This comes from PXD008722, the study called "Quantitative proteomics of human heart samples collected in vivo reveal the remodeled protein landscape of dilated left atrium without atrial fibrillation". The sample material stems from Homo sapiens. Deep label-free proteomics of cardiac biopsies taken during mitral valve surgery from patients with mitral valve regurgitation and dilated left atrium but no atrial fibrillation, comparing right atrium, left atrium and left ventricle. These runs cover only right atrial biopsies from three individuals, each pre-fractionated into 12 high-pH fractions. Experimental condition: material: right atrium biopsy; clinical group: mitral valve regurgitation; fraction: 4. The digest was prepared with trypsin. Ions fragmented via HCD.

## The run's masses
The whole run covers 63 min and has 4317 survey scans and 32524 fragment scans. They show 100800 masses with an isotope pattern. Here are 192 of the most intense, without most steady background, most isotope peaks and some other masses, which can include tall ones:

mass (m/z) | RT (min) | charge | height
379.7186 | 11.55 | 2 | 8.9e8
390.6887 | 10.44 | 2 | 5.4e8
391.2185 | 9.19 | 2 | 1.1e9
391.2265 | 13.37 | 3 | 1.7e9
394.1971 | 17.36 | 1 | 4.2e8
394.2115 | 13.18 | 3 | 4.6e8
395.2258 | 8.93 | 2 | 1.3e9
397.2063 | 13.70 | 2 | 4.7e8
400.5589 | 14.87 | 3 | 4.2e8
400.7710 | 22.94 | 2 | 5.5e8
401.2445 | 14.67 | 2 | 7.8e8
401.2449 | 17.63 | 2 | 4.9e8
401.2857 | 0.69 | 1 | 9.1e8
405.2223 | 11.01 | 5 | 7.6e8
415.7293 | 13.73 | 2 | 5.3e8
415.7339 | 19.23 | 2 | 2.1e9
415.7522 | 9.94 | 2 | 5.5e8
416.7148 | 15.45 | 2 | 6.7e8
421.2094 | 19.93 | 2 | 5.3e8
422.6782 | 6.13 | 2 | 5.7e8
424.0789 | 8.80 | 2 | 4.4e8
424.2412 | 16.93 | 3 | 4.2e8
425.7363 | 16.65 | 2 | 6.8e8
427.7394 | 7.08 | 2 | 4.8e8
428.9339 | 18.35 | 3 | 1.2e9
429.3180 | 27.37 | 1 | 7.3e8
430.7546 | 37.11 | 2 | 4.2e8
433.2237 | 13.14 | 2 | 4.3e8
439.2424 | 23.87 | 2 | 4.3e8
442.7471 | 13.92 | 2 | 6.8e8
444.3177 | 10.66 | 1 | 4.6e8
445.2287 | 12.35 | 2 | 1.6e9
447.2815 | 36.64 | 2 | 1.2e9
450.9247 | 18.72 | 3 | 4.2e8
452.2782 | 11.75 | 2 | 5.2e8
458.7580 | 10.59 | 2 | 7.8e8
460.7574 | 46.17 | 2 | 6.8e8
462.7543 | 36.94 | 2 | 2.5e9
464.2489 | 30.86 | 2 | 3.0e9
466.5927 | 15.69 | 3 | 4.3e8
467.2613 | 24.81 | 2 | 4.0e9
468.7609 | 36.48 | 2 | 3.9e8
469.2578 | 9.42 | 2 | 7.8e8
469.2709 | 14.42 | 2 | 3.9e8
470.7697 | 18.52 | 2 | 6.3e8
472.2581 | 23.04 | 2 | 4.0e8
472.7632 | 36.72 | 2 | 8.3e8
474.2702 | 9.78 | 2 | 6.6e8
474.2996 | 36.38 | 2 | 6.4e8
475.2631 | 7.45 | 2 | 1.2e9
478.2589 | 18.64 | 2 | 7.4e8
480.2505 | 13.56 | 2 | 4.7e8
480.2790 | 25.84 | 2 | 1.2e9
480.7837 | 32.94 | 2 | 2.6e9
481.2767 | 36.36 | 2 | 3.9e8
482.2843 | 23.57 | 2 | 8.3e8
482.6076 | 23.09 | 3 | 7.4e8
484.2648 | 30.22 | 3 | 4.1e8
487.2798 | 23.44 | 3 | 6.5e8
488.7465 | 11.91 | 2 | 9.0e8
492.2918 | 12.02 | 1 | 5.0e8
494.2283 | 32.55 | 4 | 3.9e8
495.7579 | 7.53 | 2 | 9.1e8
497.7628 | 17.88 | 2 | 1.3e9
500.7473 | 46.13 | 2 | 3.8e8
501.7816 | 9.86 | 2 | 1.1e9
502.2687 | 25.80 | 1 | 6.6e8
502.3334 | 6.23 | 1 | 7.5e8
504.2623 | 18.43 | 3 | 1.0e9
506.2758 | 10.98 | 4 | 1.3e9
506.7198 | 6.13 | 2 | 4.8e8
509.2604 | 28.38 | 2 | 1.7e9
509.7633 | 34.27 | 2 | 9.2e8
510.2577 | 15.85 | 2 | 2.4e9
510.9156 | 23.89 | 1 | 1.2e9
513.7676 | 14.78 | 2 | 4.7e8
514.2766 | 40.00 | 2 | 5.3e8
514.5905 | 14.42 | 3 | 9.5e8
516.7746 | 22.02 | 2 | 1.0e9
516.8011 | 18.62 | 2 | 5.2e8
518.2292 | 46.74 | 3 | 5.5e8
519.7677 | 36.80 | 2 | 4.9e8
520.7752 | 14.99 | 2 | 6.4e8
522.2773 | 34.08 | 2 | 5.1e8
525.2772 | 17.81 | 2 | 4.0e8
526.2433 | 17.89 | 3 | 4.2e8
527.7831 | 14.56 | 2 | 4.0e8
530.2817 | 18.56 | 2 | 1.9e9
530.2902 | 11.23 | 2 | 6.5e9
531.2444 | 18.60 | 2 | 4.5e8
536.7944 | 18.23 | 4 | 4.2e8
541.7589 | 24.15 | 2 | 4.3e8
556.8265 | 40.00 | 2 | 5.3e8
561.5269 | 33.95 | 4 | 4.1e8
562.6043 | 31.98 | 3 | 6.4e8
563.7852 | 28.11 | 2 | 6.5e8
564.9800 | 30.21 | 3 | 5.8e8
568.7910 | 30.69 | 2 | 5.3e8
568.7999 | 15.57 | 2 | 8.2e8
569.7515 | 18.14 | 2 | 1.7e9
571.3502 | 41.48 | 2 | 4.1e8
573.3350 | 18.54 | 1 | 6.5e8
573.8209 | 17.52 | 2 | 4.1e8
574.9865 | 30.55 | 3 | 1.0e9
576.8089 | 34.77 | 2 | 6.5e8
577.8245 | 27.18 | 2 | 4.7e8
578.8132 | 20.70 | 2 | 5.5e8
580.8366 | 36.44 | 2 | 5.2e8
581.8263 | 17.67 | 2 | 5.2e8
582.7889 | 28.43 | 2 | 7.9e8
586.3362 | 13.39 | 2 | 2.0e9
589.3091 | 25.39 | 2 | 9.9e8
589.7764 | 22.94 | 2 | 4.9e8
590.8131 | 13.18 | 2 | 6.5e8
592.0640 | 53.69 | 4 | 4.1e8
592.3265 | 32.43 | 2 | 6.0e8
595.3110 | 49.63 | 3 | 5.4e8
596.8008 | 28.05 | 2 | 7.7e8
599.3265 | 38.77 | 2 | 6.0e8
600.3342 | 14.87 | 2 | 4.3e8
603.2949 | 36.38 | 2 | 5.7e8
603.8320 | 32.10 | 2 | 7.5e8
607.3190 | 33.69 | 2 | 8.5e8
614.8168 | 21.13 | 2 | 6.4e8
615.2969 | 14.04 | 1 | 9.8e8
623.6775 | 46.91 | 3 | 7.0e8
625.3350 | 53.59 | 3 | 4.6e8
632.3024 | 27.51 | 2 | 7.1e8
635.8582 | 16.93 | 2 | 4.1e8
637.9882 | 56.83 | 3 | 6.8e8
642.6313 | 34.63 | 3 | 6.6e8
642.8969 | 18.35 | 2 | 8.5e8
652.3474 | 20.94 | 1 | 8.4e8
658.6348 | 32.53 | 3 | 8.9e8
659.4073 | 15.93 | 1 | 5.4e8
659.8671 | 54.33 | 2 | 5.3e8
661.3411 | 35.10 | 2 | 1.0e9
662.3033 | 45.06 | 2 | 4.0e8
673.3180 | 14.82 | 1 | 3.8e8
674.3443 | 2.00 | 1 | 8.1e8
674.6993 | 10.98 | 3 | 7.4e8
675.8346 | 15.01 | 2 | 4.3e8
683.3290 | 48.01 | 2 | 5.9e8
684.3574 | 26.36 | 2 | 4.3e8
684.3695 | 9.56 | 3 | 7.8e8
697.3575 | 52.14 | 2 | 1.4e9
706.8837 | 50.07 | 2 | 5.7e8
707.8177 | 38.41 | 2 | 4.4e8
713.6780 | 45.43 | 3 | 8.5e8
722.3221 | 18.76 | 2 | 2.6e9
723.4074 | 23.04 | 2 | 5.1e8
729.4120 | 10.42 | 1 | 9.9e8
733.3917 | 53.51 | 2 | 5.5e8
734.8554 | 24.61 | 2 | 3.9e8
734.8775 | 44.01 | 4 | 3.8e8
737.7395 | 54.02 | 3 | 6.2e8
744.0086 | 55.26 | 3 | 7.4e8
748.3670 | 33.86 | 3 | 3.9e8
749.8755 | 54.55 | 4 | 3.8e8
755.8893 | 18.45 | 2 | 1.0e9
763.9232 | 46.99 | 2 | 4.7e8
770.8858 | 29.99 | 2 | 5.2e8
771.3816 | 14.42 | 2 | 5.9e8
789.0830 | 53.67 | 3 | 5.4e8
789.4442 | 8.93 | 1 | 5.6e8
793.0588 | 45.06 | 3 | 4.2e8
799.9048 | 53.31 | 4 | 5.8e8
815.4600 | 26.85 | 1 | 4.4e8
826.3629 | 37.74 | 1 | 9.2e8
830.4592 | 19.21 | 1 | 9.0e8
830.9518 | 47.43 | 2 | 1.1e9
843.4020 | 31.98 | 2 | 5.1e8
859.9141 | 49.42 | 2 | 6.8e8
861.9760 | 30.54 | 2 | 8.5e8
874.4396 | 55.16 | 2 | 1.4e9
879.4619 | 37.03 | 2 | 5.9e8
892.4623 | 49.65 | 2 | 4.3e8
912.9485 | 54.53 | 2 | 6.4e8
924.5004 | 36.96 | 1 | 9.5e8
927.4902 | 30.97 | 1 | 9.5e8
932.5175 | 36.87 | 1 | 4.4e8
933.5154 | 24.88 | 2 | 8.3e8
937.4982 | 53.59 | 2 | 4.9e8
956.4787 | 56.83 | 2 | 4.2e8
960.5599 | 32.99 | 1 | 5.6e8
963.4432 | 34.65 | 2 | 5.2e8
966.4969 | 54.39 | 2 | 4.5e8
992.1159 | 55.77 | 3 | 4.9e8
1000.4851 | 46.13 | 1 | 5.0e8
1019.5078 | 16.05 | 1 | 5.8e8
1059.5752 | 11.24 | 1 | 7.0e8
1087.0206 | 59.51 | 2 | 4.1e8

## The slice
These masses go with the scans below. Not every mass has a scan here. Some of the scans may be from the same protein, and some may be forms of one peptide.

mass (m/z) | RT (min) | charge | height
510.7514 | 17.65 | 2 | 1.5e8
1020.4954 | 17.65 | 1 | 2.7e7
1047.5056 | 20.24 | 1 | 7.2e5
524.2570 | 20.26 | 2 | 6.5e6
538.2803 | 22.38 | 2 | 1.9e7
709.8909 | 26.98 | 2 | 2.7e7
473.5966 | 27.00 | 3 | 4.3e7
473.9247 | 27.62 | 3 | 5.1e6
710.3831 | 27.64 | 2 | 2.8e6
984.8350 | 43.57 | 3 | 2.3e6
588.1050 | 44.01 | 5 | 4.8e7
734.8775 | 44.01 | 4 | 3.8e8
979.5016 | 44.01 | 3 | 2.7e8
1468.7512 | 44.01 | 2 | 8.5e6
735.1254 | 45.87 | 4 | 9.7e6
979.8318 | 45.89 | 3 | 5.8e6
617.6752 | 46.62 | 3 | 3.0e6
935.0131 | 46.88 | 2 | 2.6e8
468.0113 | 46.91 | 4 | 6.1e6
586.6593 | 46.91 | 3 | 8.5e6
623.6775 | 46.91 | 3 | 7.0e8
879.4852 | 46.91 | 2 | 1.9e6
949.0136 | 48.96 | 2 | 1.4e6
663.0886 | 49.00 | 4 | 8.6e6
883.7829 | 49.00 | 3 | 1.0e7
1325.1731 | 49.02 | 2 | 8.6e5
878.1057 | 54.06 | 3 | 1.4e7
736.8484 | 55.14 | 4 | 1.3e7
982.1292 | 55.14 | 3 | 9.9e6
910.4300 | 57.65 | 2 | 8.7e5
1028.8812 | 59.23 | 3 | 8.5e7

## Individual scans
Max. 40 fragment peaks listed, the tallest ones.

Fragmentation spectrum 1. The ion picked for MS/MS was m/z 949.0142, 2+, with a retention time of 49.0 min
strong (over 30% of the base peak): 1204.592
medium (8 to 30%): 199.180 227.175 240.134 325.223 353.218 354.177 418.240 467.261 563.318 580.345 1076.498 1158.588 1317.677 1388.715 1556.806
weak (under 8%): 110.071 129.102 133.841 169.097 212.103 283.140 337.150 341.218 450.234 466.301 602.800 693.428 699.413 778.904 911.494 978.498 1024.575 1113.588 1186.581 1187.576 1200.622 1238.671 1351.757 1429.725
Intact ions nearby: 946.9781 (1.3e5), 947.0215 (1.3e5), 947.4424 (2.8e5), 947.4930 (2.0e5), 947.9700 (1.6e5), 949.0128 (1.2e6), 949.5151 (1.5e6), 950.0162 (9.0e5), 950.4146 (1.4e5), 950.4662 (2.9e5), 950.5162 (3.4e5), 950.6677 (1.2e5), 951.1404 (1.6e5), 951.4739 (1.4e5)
Best candidate: ILNPAAIPEGQFIDS[+27.9949]RK (0.40)
Protein: Myosin-7 (MYH7, P12883), if the peptide is right
Fragment matches:
- 1204.592: y10
- 240.134: int(PAA)
- 580.345: b6
- 1317.677: y11
- 353.218: int(PAAI)
- 354.177: int(NPAA)
- 1556.806: y14
- 227.175: b2
- 418.240: y3
- 1388.715: y12
- 199.180: a2
- 563.318: b6-NH3
- 341.218: b3
- 778.904: y14^2
- 978.498: y8
- 129.102: y1-H2O
- 212.103: int(NP)
- 283.140: int(NPA)
- 602.800: y10^2
- 169.097: int(PA)
- 1187.576: y10-NH3
- 693.428: b7
- 1186.581: y10-H2O

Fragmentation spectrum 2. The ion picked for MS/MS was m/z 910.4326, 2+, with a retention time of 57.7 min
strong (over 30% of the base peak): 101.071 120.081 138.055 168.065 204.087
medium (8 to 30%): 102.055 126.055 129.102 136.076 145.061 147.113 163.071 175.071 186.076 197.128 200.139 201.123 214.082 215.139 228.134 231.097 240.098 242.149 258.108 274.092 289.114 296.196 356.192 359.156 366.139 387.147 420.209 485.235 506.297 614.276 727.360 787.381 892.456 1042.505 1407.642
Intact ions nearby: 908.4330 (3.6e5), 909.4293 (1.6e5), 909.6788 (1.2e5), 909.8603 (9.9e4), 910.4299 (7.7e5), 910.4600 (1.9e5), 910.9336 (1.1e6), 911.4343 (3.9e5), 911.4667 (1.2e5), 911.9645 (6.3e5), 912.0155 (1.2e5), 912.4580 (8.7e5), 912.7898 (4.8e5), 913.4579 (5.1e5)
Best candidate: NLQEEISDLTEQLGSSG (0.99)
Protein: Myosin-7 (MYH7, P12883)
Fragment matches:
- 101.071: imm(Q)
- 200.139: a2
- 163.071: y2
- 614.276: b5
- 356.192: b3
- 727.360: b6
- 228.134: b2
- 485.235: b4
- 145.061: y2-H2O
- 359.156: int(TEQ)
- 420.209: y5
- 102.055: imm(E)
- 289.114: y4-H2O
- 1042.505: b9

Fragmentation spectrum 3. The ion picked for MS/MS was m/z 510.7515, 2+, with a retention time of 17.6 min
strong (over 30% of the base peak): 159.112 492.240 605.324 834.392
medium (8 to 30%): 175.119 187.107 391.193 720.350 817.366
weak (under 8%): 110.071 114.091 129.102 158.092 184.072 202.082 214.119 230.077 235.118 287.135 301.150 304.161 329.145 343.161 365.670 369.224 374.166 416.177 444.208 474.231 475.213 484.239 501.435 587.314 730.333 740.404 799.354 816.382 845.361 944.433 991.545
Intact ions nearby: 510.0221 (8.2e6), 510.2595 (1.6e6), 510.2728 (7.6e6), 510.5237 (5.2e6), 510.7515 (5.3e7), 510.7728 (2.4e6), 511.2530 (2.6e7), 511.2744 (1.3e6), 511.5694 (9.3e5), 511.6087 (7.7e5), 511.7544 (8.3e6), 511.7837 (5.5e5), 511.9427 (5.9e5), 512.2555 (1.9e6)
Best candidate: SVNDLTSQ[+0.9840]R (0.99)
Protein: Myosin-7 (MYH7, P12883)
Fragment matches:
- 159.112: a2
- 834.392: y7
- 605.324: y5
- 492.240: y4
- 720.350: y6
- 187.107: b2
- 817.366: y7-NH3
- 391.193: y3
- 175.119: y1
- 230.077: int(ND)
- 816.382: y7-H2O
- 343.161: int(NDL)
- 416.177: b4
- 202.082: int(ND-CO)
- 301.150: b3
- 374.166: y3-NH3
- 304.161: y2
- 475.213: y4-NH3
- 587.314: y5-H2O
- 444.208: int(NDLT)
- 158.092: y1-NH3
- 287.135: y2-NH3
- 214.119: int(VN)
- 474.231: y4-H2O
- 329.145: int(VND)

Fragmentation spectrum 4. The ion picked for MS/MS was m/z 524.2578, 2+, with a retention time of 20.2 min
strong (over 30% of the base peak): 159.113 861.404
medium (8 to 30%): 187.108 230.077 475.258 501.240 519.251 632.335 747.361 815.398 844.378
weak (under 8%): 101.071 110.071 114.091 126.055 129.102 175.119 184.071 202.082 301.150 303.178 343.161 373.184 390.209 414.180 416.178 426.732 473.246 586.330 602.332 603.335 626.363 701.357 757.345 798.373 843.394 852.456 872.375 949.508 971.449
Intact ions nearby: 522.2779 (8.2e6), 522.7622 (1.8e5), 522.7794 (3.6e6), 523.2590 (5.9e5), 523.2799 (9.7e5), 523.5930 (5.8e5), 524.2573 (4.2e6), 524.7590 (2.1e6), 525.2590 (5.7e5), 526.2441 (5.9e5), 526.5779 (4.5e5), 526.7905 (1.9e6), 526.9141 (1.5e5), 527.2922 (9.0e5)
Compared with scan 3, the neutral mass is about 27.01 Da heavier. Recurring here: scan 3's b2, b3, b4 and y1. Moved by the same mass: scan 3's y4 to 519.251, y5 to 632.335, y6 to 747.361, y7 to 861.404.
Best candidate: SVNDLT[+27.9949]SQR (0.90)
Protein: Myosin-7 (MYH7, P12883)
Fragment matches:
- 159.113: a2
- 861.404: y7
- 632.335: y5
- 747.361: y6
- 187.108: b2
- 519.251: y4
- 844.378: y7-NH3
- 501.240: y4-H2O
- 230.077: int(ND)
- 175.119: y1
- 390.209: y3
- 202.082: int(ND-CO)
- 416.178: b4
- 343.161: int(NDL)
- 101.071: imm(Q)
- 303.178: y2
- 301.150: b3
- 373.184: y3-NH3
- 843.394: y7-H2O

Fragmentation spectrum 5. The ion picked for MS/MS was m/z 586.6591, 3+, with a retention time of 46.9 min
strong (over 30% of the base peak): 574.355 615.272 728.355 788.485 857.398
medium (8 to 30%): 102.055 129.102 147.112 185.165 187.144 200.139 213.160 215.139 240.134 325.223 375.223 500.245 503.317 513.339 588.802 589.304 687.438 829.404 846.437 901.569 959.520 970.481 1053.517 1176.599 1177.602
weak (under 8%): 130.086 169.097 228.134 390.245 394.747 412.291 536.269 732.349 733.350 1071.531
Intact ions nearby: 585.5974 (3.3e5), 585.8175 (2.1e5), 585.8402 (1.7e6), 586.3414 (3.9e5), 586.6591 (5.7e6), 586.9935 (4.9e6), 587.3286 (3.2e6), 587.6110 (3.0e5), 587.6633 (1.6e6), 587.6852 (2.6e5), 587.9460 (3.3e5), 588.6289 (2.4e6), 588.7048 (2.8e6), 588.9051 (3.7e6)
Best candidate: RDIDDLELTLAKVEK (0.99)
Protein: Myosin-7 (MYH7, P12883)
Fragment matches:
- 857.398: b7
- 615.272: b5
- 728.355: b6
- 788.485: y7
- 574.355: y5
- 687.438: y6
- 102.055: imm(E)
- 901.569: y8
- 129.102: y1-H2O
- 970.481: b8
- 200.139: int(AK)
- 503.317: y4
- 829.404: a7
- 500.245: b4
- 375.223: y3
- 215.139: int(LT)
- 187.144: int(LT-CO)
- 147.112: y1
- 1053.517: b9-H2O
- 394.747: y7^2
- 1071.531: b9
- 130.086: y1-NH3
- 536.269: b9^2
- 412.291: int(LAKV)

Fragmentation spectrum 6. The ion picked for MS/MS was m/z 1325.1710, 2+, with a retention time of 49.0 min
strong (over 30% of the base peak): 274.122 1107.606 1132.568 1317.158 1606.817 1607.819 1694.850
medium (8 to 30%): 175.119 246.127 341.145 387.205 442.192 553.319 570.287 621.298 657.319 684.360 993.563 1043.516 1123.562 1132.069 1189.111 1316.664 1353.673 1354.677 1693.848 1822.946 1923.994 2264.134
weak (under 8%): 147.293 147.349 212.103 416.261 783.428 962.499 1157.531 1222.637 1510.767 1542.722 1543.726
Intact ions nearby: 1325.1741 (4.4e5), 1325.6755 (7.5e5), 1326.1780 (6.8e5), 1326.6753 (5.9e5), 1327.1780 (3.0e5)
Best candidate: C[+57.0215]IIPNETKSPGVMDNPLVMHQLR (0.99)
Protein: Myosin-7 (MYH7, P12883)
Fragment matches:
- 1607.819: y14+i
- 274.122: b2
- 1606.817: y14
- 1317.158: p-NH3^2+i
- 1107.606: y9
- 246.127: a2
- 570.287: int(PNETK)
- 1132.069: y20^2
- 684.360: y5
- 442.192: int(PNET)
- 1693.848: y15
- 341.145: int(PNE)
- 1043.516: b9
- 657.319: int(PNETKS)
- 993.563: y8
- 1316.664: p-NH3^2
- 1354.677: y11+i
- 553.319: y4
- 387.205: b3
- 175.119: y1
- 1353.673: y11
- 1543.726: b14+i
- 783.428: y6
- 416.261: y3
- 1542.722: b14
- 212.103: int(PN)
- 1222.637: y10

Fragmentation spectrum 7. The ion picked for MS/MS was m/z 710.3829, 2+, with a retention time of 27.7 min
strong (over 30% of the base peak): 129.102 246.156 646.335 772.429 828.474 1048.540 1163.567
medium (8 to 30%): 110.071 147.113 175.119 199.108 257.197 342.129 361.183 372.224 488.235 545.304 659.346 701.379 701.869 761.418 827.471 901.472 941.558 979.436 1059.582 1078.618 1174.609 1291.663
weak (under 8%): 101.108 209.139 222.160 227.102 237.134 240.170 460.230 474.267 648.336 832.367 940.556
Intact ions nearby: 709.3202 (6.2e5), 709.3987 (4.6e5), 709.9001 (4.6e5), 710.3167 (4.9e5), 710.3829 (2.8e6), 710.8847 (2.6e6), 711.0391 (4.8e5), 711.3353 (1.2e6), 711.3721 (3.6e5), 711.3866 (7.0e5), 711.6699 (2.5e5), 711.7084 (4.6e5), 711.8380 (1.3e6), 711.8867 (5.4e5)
Best candidate: KKDFELNALN[+0.9840]AR (0.99)
Protein: Myosin-7 (MYH7, P12883)
Fragment matches:
- 1163.567: y10
- 246.156: y2
- 1048.540: y9
- 646.335: y11^2
- 772.429: y7
- 361.183: y3
- 901.472: y8
- 1291.663: y11
- 659.346: y6
- 701.869: p-NH3^2
- 1174.609: b10
- 257.197: b2
- 175.119: y1
- 372.224: b3
- 701.379: p-H2O^2
- 545.304: y5
- 1059.582: b9
- 761.418: b6
- 648.336: b5
- 101.108: a1
- 474.267: y4
- 240.170: b2-NH3

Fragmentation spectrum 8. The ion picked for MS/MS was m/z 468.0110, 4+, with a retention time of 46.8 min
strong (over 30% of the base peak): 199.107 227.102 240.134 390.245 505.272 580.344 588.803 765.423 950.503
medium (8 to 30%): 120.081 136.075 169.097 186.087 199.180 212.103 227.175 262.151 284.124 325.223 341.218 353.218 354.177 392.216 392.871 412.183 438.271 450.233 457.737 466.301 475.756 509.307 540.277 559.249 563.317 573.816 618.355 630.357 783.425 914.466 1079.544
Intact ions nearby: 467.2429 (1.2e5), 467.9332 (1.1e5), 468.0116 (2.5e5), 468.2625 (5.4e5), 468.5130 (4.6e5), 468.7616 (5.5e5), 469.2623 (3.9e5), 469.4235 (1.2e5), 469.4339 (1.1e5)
Best candidate: ILNPAAIPEGQFIDSRK (0.99)
Protein: Myosin-7 (MYH7, P12883)
Fragment matches:
- 588.803: y10^2
- 950.503: y8
- 390.245: y3
- 505.272: y4
- 199.107: int(PE-CO)
- 580.344: b6
- 765.423: y6
- 240.134: int(PAA)
- 227.102: int(PE)
- 341.218: b3
- 1079.544: y9
- 563.317: b6-NH3
- 412.183: int(PEGQ)
- 618.355: y5
- 120.081: imm(F)
- 353.218: int(PAAI)
- 284.124: int(PEG)
- 169.097: y4^3
- 392.871: y10^3
- 199.180: a2
- 227.175: b2
- 559.249: int(PEGQF)
- 475.756: y8^2
- 354.177: int(NPAA)
- 509.307: b5
- 212.103: int(NP)
- 438.271: b4
- 186.087: int(GQ)
- 540.277: y9^2

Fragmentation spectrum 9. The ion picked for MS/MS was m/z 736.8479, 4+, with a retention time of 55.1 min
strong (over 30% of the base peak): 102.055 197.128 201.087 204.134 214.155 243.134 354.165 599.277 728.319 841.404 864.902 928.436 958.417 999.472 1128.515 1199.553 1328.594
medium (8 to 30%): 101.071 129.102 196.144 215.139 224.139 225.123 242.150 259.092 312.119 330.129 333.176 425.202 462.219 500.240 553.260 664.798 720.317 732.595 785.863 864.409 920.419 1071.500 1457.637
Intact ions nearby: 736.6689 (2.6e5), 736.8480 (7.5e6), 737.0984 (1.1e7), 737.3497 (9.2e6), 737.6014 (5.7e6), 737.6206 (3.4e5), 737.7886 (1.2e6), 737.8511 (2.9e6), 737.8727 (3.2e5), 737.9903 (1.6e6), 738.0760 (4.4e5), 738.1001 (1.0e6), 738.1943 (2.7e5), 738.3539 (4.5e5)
Best candidate: QLEAEKM[+15.9949]ELQSALEEAEASLEHEEGK (0.99)
Protein: Myosin-7 (MYH7, P12883)
Fragment matches:
- 928.436: y8
- 999.472: y9
- 599.277: y5
- 1128.515: y10
- 102.055: imm(E)
- 958.417: b8-NH3
- 1199.553: y11
- 214.155: a2
- 728.319: y6
- 841.404: y7
- 864.902: y16^2
- 204.134: y2
- 1328.594: y12
- 201.087: int(EA)
- 243.134: int(LE)
- 354.165: b3-NH3
- 225.123: b2-NH3
- 242.150: b2
- 1457.637: y13
- 785.863: y14^2
- 101.071: a1
- 920.419: y17-NH3^2
- 462.219: y4
- 129.102: y1-H2O
- 500.240: y9^2
- 259.092: int(EE)
- 664.798: y12^2
- 330.129: int(EAE)
- 425.202: b4-NH3
- 553.260: b5-H2O
- 732.595: p-NH3^4
- 312.119: int(EAE-H2O)
- 1071.500: b9-NH3
- 720.317: y13-H2O^2
- 215.139: int(LE-CO)
- 333.176: y3
- 864.409: b15-H2O^2
- 224.139: b2-H2O

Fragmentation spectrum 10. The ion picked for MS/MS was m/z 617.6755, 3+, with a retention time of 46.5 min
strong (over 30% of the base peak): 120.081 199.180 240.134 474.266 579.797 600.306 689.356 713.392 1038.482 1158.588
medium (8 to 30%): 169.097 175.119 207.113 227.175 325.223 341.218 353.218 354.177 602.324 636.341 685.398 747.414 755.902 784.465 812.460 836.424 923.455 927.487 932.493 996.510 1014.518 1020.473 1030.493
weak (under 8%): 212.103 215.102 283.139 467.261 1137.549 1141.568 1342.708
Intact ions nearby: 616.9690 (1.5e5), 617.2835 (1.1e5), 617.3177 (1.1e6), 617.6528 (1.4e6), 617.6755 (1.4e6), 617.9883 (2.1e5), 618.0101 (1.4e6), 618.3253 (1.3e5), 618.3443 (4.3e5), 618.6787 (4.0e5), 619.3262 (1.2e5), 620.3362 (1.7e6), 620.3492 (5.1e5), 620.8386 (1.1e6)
Best candidate: ILNPAAIPEGQFID[-18.0106]SRK (0.30); alternatively ILNPAAIPEGQFIDS[-18.0106]RK (0.10)
The doubt is over which residue is modified.
Protein: Myosin-7 (MYH7, P12883), if the peptide is right
Fragment matches, assuming the first:
- 1158.588: y10
- 579.797: y10^2
- 120.081: imm(F)
- 240.134: int(PAA)
- 199.180: a2
- 227.175: b2
- 354.177: int(NPAA)
- 353.218: int(PAAI)
- 932.493: y8
- 747.414: y6
- 755.902: y14^2
- 636.341: y11^2
- 341.218: b3
- 1141.568: y10-NH3
- 283.139: int(NPA)
- 1342.708: y12

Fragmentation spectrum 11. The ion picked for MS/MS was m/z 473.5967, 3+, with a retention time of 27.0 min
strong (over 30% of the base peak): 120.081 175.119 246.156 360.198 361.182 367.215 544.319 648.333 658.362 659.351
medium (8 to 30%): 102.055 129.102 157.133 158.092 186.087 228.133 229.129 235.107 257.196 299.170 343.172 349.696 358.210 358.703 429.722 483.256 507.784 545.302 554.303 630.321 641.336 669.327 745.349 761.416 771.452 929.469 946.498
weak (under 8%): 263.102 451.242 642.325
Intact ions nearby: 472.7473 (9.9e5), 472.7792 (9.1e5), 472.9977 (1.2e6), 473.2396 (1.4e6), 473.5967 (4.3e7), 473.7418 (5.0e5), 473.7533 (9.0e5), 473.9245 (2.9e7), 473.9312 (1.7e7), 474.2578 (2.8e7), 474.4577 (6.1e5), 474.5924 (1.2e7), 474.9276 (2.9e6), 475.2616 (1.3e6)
Relative to scan 7, this peptide measures about 0.98 Da lighter. Recurring here: scan 7's b2, b5, b6, y1 and y2. Shifted by that mass: scan 7's y3 to 360.198, y5 to 544.319, y6 to 658.362, y7 to 771.452.
Best candidate: KKDFELNALNAR (0.99)
Protein: Myosin-7 (MYH7, P12883)
Fragment matches:
- 246.156: y2
- 360.198: y3
- 544.319: y5
- 658.362: y6
- 120.081: imm(F)
- 648.333: b5
- 175.119: y1
- 761.416: b6
- 158.092: y1-NH3
- 129.102: b2^2
- 641.336: y6-NH3
- 235.107: int(DF-CO)
- 343.172: y3-NH3
- 946.498: b8
- 102.055: imm(E)
- 186.087: int(NA)
- 429.722: b7-NH3^2
- 771.452: y7
- 929.469: b8-NH3
- 229.129: y2-NH3
- 257.196: b2
- 299.170: int(LNA)
- 630.321: b5-H2O
- 228.133: int(LN)
- 263.102: int(DF)

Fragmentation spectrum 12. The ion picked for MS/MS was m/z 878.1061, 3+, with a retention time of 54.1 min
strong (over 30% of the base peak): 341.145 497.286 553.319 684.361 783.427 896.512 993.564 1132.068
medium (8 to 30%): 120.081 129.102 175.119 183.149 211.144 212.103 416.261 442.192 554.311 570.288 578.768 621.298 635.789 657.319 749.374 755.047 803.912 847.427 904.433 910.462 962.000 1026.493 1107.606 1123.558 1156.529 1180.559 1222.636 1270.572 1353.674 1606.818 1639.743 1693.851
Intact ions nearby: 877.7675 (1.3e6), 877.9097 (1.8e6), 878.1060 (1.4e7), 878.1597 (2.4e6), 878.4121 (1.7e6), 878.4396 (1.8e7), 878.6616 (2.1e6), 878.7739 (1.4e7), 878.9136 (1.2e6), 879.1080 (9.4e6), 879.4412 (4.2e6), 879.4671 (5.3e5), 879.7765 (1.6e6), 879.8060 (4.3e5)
Relative to scan 6, this peptide measures about 17.03 Da lighter. Shared peaks include scan 6's y6, y8, y9, y10, y11, y14, y15 and y20^2. Shifted by that mass: that scan's b9 to 1026.493.
Best candidate: C[+39.9949]IIPNETKSPGVMDNPLVMHQLR (0.70)
Protein: Myosin-7 (MYH7, P12883), if the peptide is right
Fragment matches:
- 993.564: y8
- 684.361: y5
- 783.427: y6
- 497.286: y8^2
- 553.319: y4
- 896.512: y7
- 1132.068: y20^2
- 341.145: int(PNE)
- 1107.606: y9
- 212.103: int(PN)
- 755.047: y20^3
- 442.192: int(PNET)
- 803.912: y14^2
- 1222.636: y10
- 1606.818: y14
- 657.319: int(PNETKS)
- 570.288: int(PNETK)
- 416.261: y3
- 554.311: y9^2
- 1353.674: y11
- 1026.493: b9
- 1180.559: b11
- 1639.743: b15
- 847.427: y15^2
- 175.119: y1
- 183.149: int(IP-CO)
- 211.144: int(IP)
- 962.000: y17^2
- 1693.851: y15

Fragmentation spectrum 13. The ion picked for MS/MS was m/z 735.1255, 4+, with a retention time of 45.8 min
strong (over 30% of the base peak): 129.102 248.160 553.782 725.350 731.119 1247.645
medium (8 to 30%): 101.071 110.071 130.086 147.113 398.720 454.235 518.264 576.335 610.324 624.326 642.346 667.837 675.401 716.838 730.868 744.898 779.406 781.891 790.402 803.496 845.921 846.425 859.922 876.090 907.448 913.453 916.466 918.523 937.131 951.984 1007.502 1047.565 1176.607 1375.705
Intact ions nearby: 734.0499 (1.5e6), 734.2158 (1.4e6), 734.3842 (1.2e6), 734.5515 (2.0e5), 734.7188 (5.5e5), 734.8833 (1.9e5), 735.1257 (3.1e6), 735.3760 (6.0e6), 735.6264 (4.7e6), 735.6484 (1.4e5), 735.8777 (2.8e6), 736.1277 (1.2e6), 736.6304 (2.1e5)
Best candidate: KALQ[+0.9840]EAHQQALDDLQAEEDKVNTLTK (0.90)
Protein: Myosin-7 (MYH7, P12883)
Fragment matches:
- 129.102: y1-H2O
- 725.350: b13^2
- 731.119: p-NH3^4+i
- 1247.645: y11
- 248.160: y2
- 553.782: b10^2
- 781.891: b14^2
- 779.406: b7
- 101.071: imm(Q)
- 1176.607: y10
- 730.868: p-NH3^4
- 147.113: y1
- 518.264: b9^2
- 1047.565: y9
- 937.131: y25^3
- 918.523: y8
- 913.453: y24^3
- 716.838: b13-NH3^2
- 675.401: y6
- 576.335: y5
- 951.984: y17^2
- 859.922: y15^2
- 916.466: y16^2
- 110.071: imm(H)
- 624.326: y11^2
- 454.235: b8^2
- 846.425: b15^2+i
- 130.086: y1-NH3
- 803.496: y7
- 667.837: b12^2
- 845.921: b15^2
- 610.324: b11^2
- 1007.502: y18-NH3^2
- 744.898: y13^2
- 1375.705: y12
- 642.346: b6

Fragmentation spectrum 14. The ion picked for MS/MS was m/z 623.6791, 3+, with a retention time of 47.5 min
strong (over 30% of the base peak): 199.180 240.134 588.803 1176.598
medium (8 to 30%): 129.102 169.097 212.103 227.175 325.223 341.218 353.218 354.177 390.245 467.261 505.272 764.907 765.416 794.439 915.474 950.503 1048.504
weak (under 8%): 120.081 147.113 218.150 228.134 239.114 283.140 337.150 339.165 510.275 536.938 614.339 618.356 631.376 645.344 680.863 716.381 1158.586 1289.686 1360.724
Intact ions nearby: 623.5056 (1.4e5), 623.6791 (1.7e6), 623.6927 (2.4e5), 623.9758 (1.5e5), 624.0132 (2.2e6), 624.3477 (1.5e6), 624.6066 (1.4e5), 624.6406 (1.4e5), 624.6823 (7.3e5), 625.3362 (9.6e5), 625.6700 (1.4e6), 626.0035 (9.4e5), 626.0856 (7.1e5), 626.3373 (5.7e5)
The same neutral mass as scan 8, at another charge. Shared peaks include scan 8's b2, b3, y3, y4, y5, y8 and y10^2.
Best candidate: ILNPAAIPEGQFIDSRK (0.99)
Protein: Myosin-7 (MYH7, P12883)
Fragment matches:
- 1176.598: y10
- 588.803: y10^2
- 240.134: int(PAA)
- 199.180: a2
- 227.175: b2
- 354.177: int(NPAA)
- 390.245: y3
- 765.416: y14^2+i
- 764.907: y14^2
- 353.218: int(PAAI)
- 129.102: y1-H2O
- 950.503: y8
- 169.097: int(PA)
- 341.218: b3
- 505.272: y4
- 212.103: int(NP)
- 618.356: y5
- 645.344: y11^2
- 120.081: imm(F)
- 510.275: y14^3
- 228.134: int(LN)
- 147.113: y1
- 1289.686: y11
- 283.140: int(NPA)
- 680.863: y12^2
- 716.381: y13^2
- 1360.724: y12
- 1158.586: y10-H2O

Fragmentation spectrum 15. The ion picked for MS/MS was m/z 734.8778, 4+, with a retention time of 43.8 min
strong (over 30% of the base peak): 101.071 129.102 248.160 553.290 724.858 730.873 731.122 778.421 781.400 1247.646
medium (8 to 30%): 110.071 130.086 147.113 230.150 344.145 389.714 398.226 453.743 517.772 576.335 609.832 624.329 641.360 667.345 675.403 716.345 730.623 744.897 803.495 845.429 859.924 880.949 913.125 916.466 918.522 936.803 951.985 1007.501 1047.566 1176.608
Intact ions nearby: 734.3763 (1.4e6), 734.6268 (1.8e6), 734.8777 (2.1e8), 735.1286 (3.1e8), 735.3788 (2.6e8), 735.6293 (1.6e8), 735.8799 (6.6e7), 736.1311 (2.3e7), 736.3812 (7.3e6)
Compared with scan 13, this peptide measures about 0.99 Da lighter. The peaks in common include that scan's y9, y10, y11, y11^2, y13^2, y15^2, y16^2 and y17^2. Moved by the same mass, divided by the ion's charge: scan 13's b6 to 641.360, b7 to 778.421, b8^2 to 453.743, b9^2 to 517.772, b10^2 to 553.290.
Best candidate: KALQEAHQQALDDLQAEEDKVNTLTK (0.99)
Protein: Myosin-7 (MYH7, P12883)
Fragment matches:
- 724.858: b13^2
- 129.102: y1-H2O
- 1247.646: y11
- 730.873: p-NH3^4+i
- 553.290: b10^2
- 248.160: y2
- 731.122: p-NH3^4+2i
- 781.400: b14^2
- 778.421: b7
- 101.071: imm(Q)
- 1176.608: y10
- 1047.566: y9
- 517.772: b9^2
- 918.522: y8
- 936.803: y25^3
- 147.113: y1
- 675.403: y6
- 730.623: p-NH3^4
- 716.345: b13-NH3^2
- 576.335: y5
- 453.743: b8^2
- 951.985: y17^2
- 803.495: y7
- 859.924: y15^2
- 845.429: b15^2
- 609.832: b11^2
- 913.125: y24^3
- 667.345: b12^2
- 916.466: y16^2
- 624.329: y11^2
- 130.086: y1-NH3
- 110.071: imm(H)
- 744.897: y13^2
- 1007.501: y18-NH3^2
- 641.360: b6
- 880.949: b16^2
- 344.145: int(LDD)
- 389.714: b7^2
- 230.150: y2-H2O

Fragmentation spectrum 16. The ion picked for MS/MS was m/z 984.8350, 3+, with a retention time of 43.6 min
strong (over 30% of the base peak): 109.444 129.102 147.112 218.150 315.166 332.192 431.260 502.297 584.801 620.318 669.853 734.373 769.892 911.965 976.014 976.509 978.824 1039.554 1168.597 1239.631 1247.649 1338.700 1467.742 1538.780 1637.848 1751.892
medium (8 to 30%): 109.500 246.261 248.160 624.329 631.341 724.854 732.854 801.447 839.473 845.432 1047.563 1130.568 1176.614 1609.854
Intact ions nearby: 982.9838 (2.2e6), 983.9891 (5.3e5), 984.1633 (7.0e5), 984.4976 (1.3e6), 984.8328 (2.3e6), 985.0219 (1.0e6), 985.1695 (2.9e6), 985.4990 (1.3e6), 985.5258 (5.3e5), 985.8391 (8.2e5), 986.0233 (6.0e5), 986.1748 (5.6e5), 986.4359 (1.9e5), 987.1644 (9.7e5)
Best candidate: KALQEAH[+15.9949]QQALDDLQAEEDKVNTLTK (0.30)
Protein: Myosin-7 (MYH7, P12883), if the peptide is right
Fragment matches:
- 129.102: y1-H2O
- 1247.649: y11
- 147.112: y1
- 978.824: p-H2O^3
- 732.854: b13^2
- 248.160: y2
- 1176.614: y10
- 1047.563: y9
- 624.329: y11^2

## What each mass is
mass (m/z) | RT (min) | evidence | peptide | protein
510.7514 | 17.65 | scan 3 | SVNDLTSQ[+0.9840]R | MYH7
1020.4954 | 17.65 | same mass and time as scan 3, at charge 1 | SVNDLTSQ[+0.9840]R | MYH7
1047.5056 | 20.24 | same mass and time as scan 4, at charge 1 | SVNDLT[+27.9949]SQR | MYH7
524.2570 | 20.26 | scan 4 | SVNDLT[+27.9949]SQR | MYH7
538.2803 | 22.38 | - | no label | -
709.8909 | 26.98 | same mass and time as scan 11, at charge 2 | KKDFELNALNAR | MYH7
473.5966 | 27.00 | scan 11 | KKDFELNALNAR | MYH7
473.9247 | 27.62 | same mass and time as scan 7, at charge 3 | KKDFELNALN[+0.9840]AR | MYH7
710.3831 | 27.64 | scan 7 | KKDFELNALN[+0.9840]AR | MYH7
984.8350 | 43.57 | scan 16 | KALQEAH[+15.9949]QQALDDLQAEEDKVNTLTK (only a guess) | MYH7, if the peptide is right
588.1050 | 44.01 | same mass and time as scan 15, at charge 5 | KALQEAHQQALDDLQAEEDKVNTLTK | MYH7
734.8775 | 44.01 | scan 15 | KALQEAHQQALDDLQAEEDKVNTLTK | MYH7
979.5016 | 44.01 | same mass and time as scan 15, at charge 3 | KALQEAHQQALDDLQAEEDKVNTLTK | MYH7
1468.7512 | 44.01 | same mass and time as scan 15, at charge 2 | KALQEAHQQALDDLQAEEDKVNTLTK | MYH7
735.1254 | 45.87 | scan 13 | KALQ[+0.9840]EAHQQALDDLQAEEDKVNTLTK | MYH7
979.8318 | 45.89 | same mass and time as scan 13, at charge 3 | KALQ[+0.9840]EAHQQALDDLQAEEDKVNTLTK | MYH7
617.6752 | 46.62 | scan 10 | ILNPAAIPEGQFID[-18.0106]SRK (only a guess) | MYH7, if the peptide is right
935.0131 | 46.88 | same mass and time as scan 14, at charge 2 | ILNPAAIPEGQFIDSRK | MYH7
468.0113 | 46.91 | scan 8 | ILNPAAIPEGQFIDSRK | MYH7
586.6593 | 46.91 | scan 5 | RDIDDLELTLAKVEK | MYH7
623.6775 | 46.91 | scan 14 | ILNPAAIPEGQFIDSRK | MYH7
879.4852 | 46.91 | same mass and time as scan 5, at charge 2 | RDIDDLELTLAKVEK | MYH7
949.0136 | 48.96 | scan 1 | ILNPAAIPEGQFIDS[+27.9949]RK (only a guess) | MYH7, if the peptide is right
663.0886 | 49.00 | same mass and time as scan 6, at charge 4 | C[+57.0215]IIPNETKSPGVMDNPLVMHQLR | MYH7
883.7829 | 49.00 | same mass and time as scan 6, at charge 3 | C[+57.0215]IIPNETKSPGVMDNPLVMHQLR | MYH7
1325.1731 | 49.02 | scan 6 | C[+57.0215]IIPNETKSPGVMDNPLVMHQLR | MYH7
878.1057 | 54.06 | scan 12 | C[+39.9949]IIPNETKSPGVMDNPLVMHQLR (uncertain) | MYH7, if the peptide is right
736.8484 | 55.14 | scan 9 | QLEAEKM[+15.9949]ELQSALEEAEASLEHEEGK | MYH7
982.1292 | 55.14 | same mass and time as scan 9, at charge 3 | QLEAEKM[+15.9949]ELQSALEEAEASLEHEEGK | MYH7
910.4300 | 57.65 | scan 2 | NLQEEISDLTEQLGSSG | MYH7
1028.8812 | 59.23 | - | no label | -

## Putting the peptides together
- Scans 2, 3, 4, 5, 6, 7, 8, 9, 11, 13, 14 and 15: 8 peptides of Myosin-7 (MYH7, P12883). These scans cover residues 672-694, 724-740, 952-966, 997-1022, 1082-1093, 1269-1277, 1504-1520 and 1532-1557 of its 1935 residues. Scans 1, 10, 12 and 16 may belong here too.